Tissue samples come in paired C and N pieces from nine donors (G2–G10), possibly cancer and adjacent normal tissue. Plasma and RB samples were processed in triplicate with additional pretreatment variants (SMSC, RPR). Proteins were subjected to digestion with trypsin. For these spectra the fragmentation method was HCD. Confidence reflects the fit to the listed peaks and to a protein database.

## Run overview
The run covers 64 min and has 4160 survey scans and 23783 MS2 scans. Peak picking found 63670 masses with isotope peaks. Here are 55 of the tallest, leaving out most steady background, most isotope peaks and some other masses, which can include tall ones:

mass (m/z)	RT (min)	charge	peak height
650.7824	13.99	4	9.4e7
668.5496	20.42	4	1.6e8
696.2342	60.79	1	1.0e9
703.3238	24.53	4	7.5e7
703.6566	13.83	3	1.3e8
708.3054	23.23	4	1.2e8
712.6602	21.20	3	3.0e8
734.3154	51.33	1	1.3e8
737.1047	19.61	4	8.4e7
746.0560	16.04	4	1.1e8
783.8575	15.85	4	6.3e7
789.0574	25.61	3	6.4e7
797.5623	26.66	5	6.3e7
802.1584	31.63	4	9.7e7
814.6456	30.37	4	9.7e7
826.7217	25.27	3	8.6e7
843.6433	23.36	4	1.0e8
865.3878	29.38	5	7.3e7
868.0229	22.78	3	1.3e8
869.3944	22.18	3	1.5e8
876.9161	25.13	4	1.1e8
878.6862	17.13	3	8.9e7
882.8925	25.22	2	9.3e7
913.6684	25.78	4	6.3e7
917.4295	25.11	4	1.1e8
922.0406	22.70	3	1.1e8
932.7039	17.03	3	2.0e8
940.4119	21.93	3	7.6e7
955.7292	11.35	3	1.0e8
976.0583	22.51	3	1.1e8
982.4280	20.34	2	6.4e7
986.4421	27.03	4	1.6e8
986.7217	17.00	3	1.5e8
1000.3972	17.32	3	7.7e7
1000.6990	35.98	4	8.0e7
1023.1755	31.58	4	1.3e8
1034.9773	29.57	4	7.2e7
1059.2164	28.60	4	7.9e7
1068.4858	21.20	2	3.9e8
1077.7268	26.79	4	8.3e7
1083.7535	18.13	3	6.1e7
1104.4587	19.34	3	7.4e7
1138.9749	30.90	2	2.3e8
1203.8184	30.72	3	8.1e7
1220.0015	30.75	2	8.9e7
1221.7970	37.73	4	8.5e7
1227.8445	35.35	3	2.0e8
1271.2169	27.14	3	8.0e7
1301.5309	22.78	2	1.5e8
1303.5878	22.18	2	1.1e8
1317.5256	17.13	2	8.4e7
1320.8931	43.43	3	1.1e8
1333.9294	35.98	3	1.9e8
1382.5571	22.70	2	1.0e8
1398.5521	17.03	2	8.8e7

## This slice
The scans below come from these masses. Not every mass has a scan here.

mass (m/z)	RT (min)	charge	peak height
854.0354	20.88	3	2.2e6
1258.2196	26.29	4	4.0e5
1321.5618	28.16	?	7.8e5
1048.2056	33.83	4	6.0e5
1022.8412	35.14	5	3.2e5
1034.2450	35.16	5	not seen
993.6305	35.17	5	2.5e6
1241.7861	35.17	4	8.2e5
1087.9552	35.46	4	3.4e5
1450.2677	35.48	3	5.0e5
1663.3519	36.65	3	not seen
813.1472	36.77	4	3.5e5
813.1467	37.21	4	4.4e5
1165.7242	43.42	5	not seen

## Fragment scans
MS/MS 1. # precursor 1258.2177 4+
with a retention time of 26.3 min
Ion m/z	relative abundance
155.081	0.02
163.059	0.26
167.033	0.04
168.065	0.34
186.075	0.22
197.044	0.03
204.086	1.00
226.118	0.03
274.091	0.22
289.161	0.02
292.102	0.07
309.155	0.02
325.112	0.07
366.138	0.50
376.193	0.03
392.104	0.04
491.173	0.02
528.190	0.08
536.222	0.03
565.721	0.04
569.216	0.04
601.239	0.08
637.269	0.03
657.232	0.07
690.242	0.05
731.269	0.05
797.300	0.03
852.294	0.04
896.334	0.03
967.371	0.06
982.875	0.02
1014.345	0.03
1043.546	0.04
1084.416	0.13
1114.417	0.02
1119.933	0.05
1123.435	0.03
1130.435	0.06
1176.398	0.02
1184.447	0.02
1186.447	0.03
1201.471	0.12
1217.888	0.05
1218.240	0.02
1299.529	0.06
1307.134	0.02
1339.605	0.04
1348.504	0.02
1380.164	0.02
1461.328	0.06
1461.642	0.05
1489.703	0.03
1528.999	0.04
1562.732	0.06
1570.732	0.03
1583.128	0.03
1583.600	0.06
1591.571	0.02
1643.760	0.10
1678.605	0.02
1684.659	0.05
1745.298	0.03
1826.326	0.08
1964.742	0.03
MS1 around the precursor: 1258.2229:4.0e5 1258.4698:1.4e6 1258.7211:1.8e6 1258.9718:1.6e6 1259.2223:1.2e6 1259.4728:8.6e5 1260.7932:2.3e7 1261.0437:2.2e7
Best match: no peptide assigned

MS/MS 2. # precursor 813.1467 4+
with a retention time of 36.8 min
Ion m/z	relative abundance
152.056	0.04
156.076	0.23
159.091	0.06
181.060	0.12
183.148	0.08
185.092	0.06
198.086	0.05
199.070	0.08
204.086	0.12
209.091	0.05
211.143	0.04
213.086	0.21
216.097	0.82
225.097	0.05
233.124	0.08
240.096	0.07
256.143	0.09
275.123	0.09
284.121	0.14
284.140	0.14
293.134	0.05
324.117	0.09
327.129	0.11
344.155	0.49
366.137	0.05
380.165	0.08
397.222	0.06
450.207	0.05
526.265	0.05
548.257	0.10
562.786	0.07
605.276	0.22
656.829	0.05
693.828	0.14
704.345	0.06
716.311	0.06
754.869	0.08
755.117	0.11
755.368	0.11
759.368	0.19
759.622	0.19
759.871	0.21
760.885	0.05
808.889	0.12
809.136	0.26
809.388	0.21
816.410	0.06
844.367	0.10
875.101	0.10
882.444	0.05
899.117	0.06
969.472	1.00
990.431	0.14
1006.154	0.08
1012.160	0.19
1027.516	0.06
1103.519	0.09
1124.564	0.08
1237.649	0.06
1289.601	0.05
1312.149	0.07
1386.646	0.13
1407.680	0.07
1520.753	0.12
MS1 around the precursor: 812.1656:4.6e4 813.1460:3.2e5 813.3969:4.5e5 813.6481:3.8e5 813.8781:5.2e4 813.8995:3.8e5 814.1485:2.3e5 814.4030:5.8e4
Best match: SQQPDAPLGTGANRDLELPWLEQQGPASHH - high
Peak labels:
y1+	156.076
y2+	293.134
y3+	380.165
y5+	548.257
y6+	605.276
y9+	990.431
y10+	1103.519
y11+	1289.601
y12+	1386.646
y12++	693.828
y24++	1312.149
y24+++	875.101
y27+++	969.472
y28+++	1012.160
y28++++	759.368
b2+	216.097
b3+	344.155
y2-H2O+	275.123
y7-NH3+	716.311
y8-NH3+	844.367
b2-H2O+	198.086
b2-NH3+	199.070
b3-NH3+	327.129
precursor-NH3++++	808.889
PL-CO internal	183.148
PD-CO internal	185.092
PL internal	211.143
PD internal	213.086
SH internal	225.097
PW-CO internal	256.143
PDA internal	284.121
PW internal	284.140
LPW internal	397.222
ELPW internal	526.265
Imm-W	159.091
y28++++ 13C	759.622
y28++++ 13C2	759.871
precursor-NH3++++ 13C	809.136
precursor-NH3++++ 13C2	809.388

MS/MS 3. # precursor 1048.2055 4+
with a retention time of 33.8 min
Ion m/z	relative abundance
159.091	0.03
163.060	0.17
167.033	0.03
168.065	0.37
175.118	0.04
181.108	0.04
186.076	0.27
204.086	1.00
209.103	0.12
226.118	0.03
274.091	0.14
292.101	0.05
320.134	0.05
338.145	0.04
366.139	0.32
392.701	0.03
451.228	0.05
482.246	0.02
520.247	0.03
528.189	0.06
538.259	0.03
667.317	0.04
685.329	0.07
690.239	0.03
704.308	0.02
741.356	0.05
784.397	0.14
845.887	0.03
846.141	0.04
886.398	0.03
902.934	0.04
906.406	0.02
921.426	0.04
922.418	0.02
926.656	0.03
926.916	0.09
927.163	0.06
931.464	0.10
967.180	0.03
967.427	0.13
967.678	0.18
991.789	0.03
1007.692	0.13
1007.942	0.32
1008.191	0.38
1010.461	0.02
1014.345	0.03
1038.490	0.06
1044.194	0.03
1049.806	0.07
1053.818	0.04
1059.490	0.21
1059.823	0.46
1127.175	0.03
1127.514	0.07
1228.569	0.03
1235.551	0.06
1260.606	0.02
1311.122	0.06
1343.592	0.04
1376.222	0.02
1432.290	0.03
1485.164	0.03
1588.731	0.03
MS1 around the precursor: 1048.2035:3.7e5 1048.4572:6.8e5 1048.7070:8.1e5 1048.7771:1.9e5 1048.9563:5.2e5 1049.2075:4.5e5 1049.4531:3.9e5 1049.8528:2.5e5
Best match: DTDTLVHEAGSQYGTWTEQC[+57.0215]QSGESLATESPDSSATSTR - low
Peak labels:
y1+	175.118
y9+	921.426
b10++	520.247
Imm-W	159.091

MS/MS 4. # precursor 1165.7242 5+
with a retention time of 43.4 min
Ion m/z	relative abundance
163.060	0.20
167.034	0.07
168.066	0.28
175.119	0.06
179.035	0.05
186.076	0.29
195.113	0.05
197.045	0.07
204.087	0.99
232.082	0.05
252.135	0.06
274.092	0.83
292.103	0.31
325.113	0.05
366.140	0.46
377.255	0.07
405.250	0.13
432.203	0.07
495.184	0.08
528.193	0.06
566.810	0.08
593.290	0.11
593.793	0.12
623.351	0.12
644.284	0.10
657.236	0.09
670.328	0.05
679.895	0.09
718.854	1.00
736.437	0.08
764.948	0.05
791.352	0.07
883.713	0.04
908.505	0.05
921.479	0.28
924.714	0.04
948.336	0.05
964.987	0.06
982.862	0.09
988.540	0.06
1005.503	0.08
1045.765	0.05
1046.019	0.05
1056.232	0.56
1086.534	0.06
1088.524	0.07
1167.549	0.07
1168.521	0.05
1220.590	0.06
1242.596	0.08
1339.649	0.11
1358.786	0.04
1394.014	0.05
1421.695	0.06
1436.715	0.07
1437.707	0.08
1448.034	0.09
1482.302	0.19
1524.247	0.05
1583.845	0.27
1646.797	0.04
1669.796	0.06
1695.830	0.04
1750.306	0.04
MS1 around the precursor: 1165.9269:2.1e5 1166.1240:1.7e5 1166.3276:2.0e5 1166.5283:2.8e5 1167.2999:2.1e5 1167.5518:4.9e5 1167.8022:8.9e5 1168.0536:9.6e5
Best match: LSLHRPALEDLLLGSEAN[+2861.0001]LTC[+57.0215]TLTGLR - high
Peak labels:
y1+	175.119
y8+	921.479
b10++	566.810
b11++	623.351
b12+	1358.786
b12++	679.895
b13++	736.437
b14++	764.948
b17++	908.505
ox HexNAc-2H2O	168.066
ox HexNAc-H2O	186.076
ox HexNAc	204.087
ox NeuAc-H2O	274.092
ox NeuAc	292.103
ox HexHexNAc	366.140
ox Hex2HexNAc	528.193
ox HexHexNAcNeuAc	657.236
Y3++++	883.713
Y0+++	988.540
Y1+++	1056.232
Y0++	1482.302
Y1++	1583.845

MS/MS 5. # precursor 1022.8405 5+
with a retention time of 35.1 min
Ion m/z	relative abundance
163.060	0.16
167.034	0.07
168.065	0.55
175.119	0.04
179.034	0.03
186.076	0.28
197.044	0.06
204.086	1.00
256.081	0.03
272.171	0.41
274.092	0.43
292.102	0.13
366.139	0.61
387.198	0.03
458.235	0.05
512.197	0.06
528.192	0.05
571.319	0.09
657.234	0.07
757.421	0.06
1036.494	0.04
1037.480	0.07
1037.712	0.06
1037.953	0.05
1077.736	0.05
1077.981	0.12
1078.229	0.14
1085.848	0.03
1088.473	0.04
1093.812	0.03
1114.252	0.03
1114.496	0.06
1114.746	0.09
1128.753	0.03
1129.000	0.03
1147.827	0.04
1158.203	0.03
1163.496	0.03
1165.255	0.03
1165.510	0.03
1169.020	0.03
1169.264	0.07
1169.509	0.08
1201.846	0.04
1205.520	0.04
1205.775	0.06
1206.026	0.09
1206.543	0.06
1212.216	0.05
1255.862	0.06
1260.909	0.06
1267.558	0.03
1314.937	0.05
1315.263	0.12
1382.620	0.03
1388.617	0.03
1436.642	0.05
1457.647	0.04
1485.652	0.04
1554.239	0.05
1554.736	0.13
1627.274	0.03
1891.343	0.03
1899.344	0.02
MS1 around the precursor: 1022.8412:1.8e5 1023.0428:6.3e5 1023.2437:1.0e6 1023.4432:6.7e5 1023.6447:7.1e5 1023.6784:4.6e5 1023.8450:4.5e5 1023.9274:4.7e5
Best match: unidentified

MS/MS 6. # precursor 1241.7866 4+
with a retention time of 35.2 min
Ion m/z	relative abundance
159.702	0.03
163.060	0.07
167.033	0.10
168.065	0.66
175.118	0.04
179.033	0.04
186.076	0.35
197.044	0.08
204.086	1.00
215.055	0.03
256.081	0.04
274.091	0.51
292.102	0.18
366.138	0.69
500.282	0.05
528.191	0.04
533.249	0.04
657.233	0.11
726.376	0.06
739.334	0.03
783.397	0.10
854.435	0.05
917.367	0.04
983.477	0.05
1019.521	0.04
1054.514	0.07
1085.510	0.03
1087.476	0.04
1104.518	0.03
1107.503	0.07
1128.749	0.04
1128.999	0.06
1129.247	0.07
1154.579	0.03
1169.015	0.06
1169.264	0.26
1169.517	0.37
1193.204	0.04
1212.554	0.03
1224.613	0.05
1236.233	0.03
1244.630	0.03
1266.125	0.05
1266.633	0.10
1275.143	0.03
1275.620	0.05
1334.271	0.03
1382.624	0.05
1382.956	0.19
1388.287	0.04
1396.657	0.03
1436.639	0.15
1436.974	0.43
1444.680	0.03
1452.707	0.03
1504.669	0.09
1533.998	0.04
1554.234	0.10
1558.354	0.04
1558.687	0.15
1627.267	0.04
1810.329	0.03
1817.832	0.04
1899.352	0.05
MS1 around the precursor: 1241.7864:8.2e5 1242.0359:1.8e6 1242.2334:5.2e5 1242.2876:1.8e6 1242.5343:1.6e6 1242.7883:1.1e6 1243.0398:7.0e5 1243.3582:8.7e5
Best match: IQGEEIVFHDLN[+2059.7349]LTAHGISHC[+57.0215]PTC[+57.0215]R - high
Peak labels:
y1+	175.118
y4+	533.249
y7+	917.367
y9+	1087.476
ox HexNAc-2H2O	168.065
ox HexNAc-H2O	186.076
ox HexNAc	204.086
ox NeuAc-H2O	274.091
ox NeuAc	292.102
ox HexHexNAc	366.138
ox Hex2HexNAc	528.191
ox HexHexNAcNeuAc	657.233
Y0++	1452.707
Y1++	1554.234
Y1+Fuc++	1627.267
Y4++	1817.832

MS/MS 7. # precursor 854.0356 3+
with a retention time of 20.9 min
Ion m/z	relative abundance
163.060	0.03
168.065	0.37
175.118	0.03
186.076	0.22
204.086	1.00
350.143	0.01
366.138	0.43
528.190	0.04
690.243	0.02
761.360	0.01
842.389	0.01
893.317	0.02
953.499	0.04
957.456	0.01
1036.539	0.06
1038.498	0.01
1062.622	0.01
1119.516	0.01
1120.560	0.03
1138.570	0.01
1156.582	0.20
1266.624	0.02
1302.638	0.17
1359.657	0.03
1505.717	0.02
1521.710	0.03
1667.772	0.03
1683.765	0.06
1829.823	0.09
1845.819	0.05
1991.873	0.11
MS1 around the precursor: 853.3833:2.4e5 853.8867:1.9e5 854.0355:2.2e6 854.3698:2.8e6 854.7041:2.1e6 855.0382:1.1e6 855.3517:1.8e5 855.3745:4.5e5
Best match: none found

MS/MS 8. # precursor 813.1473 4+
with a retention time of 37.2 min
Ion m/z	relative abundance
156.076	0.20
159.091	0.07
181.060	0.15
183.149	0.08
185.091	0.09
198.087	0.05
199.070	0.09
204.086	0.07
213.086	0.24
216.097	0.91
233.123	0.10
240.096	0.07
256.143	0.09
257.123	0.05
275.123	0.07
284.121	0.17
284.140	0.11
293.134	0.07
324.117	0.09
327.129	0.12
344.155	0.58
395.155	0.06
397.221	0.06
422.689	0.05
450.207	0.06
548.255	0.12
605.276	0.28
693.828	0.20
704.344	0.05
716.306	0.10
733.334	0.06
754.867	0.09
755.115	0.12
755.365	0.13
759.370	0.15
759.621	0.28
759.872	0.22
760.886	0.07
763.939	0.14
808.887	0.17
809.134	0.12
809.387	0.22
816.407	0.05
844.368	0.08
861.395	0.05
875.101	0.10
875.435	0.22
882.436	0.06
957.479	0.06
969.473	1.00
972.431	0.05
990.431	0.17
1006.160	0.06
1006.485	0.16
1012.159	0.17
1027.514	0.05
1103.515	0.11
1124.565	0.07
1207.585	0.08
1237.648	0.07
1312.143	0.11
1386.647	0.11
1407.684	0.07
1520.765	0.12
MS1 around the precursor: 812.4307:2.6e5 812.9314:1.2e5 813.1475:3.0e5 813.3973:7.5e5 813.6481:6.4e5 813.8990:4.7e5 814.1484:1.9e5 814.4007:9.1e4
The same precursor as scan 2 and at about the same time. Recurring here: scan 2's y10+, y12+, y12++, y24++, y24+++, y27+++, y28+++ and y28++++.
Best match: SQQPDAPLGTGANRDLELPWLEQQGPASHH - high
Peak labels:
y1+	156.076
y2+	293.134
y5+	548.255
y6+	605.276
y7+	733.334
y8+	861.395
y9+	990.431
y10+	1103.515
y12+	1386.647
y12++	693.828
y24++	1312.143
y24+++	875.101
y27+++	969.473
y28+++	1012.159
y28++++	759.370
b2+	216.097
b3+	344.155
y2-H2O+	275.123
y7-NH3+	716.306
y8-NH3+	844.368
y8-NH3++	422.689
y9-H2O+	972.431
b2-H2O+	198.087
b2-NH3+	199.070
b3-NH3+	327.129
precursor-NH3++++	808.887
PD-CO internal	185.091
PD internal	213.086
PW-CO internal	256.143
QQ internal	257.123
PDA internal	284.121
PW internal	284.140
LPW internal	397.221
Imm-W	159.091
y28++++ 13C	759.621
y28++++ 13C2	759.872
precursor-NH3++++ 13C	809.134
precursor-NH3++++ 13C2	809.387
y24+++ 13C	875.435

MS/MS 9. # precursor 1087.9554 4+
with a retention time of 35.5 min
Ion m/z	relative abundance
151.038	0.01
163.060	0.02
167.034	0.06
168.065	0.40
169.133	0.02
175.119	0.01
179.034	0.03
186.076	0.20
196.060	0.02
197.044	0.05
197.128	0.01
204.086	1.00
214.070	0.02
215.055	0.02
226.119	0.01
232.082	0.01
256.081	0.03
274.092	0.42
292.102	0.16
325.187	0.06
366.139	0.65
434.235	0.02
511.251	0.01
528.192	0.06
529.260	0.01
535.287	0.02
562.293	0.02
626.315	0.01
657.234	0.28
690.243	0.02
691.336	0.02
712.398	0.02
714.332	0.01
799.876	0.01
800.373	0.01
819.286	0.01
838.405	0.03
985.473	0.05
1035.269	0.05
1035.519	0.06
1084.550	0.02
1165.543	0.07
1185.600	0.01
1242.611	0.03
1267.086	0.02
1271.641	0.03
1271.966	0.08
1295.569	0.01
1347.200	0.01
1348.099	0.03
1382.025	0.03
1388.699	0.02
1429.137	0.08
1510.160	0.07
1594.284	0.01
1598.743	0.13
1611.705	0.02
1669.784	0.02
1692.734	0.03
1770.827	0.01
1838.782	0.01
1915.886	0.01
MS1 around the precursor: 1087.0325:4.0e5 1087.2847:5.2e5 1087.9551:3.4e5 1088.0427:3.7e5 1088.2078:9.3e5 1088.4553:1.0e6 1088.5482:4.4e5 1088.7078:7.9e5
Best match: ENLTAPGSDSAVFFEQGTTR plus an N-glycan near 2222 Da; its composition is open - high
Peak labels:
y1+	175.119
y4+	434.235
y5+	562.293
y6+	691.336
y7+	838.405
y8+	985.473
y9+	1084.550
y11+	1242.611
y15+	1598.743
y15++	799.876
y16+	1669.784
y17+	1770.827
b5+	529.260
b6+	626.315
y13-NH3++	714.332
b5-H2O+	511.251
ox HexNAc-2H2O	168.065
ox HexNAc-H2O	186.076
ox HexNAc	204.086
ox NeuAc-H2O	274.092
ox NeuAc	292.102
ox HexHexNAc	366.139
ox Hex2HexNAc	528.192
ox HexHexNAcNeuAc	657.234
Y1++	1165.543
Y2++	1267.086
Y3++	1348.099
Y4++	1429.137
Y5++	1510.160
APG internal	226.119
y15++ 13C	800.373

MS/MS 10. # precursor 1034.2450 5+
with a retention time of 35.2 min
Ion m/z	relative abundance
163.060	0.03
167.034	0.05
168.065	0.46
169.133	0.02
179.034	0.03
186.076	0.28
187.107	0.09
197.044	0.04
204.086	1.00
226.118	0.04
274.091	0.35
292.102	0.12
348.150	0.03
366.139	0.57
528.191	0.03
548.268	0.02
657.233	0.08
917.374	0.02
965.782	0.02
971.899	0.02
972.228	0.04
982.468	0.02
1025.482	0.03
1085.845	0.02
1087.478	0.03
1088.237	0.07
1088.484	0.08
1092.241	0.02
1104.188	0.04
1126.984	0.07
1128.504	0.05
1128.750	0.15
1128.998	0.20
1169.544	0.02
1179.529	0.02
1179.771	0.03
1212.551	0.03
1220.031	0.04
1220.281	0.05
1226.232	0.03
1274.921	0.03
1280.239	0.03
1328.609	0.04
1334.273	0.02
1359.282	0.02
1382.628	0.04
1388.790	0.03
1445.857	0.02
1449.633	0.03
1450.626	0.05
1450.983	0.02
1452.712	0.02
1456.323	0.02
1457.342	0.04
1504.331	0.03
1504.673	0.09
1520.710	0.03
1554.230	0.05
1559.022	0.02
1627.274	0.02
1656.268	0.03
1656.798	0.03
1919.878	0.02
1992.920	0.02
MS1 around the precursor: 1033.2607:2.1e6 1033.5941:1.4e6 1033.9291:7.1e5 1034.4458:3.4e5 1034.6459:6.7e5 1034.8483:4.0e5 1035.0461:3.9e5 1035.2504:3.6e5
Best match: no reliable match

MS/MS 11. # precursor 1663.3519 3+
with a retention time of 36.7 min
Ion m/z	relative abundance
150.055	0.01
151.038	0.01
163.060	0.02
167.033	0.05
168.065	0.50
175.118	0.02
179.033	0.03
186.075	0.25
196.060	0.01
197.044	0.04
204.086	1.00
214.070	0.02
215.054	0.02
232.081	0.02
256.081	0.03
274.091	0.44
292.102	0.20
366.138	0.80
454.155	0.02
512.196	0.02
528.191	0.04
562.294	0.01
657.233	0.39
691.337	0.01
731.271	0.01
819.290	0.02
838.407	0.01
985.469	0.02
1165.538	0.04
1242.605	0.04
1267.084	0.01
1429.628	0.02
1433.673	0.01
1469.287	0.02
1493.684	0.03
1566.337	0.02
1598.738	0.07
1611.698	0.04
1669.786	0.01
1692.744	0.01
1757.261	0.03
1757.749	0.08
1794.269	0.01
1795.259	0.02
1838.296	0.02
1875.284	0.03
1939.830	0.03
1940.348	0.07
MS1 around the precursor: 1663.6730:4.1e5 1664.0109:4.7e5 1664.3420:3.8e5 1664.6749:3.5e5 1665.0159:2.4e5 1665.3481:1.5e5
Best match: ENLTAPGSDSAVFFEQGTTR, glycosylated (about 2861 Da of glycan, composition uncertain) - high
Peak labels:
y1+	175.118
y5+	562.294
y6+	691.337
y7+	838.407
y8+	985.469
y11+	1242.605
y15+	1598.738
y16+	1669.786
ox HexNAc-2H2O	168.065
ox HexNAc-H2O	186.075
ox HexNAc	204.086
ox NeuAc-H2O	274.091
ox NeuAc	292.102
ox HexHexNAc	366.138
ox Hex2HexNAc	528.191
ox HexHexNAcNeuAc	657.233
Y1++	1165.538
Y2++	1267.084

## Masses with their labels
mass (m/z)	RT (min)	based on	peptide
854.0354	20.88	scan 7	unassigned
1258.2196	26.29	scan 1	unassigned
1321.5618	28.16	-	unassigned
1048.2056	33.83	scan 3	DTDTLVHEAGSQYGTWTEQC[+57.0215]QSGESLATESPDSSATSTR (uncertain)
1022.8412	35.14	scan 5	unassigned
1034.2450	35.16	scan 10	unassigned
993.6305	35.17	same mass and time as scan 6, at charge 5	IQGEEIVFHDLN[+2059.7349]LTAHGISHC[+57.0215]PTC[+57.0215]R
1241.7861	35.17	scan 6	IQGEEIVFHDLN[+2059.7349]LTAHGISHC[+57.0215]PTC[+57.0215]R
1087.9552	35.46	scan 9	ENLTAPGSDSAVFFEQGTTR plus an N-glycan near 2222 Da; its composition is open
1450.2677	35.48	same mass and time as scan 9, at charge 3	ENLTAPGSDSAVFFEQGTTR with an N-glycan of about 2222 Da, composition not settled
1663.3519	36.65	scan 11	ENLTAPGSDSAVFFEQGTTR carrying about 2861 Da of N-glycan of unsettled composition
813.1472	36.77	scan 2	SQQPDAPLGTGANRDLELPWLEQQGPASHH
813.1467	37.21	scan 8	SQQPDAPLGTGANRDLELPWLEQQGPASHH
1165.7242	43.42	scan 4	LSLHRPALEDLLLGSEAN[+2861.0001]LTC[+57.0215]TLTGLR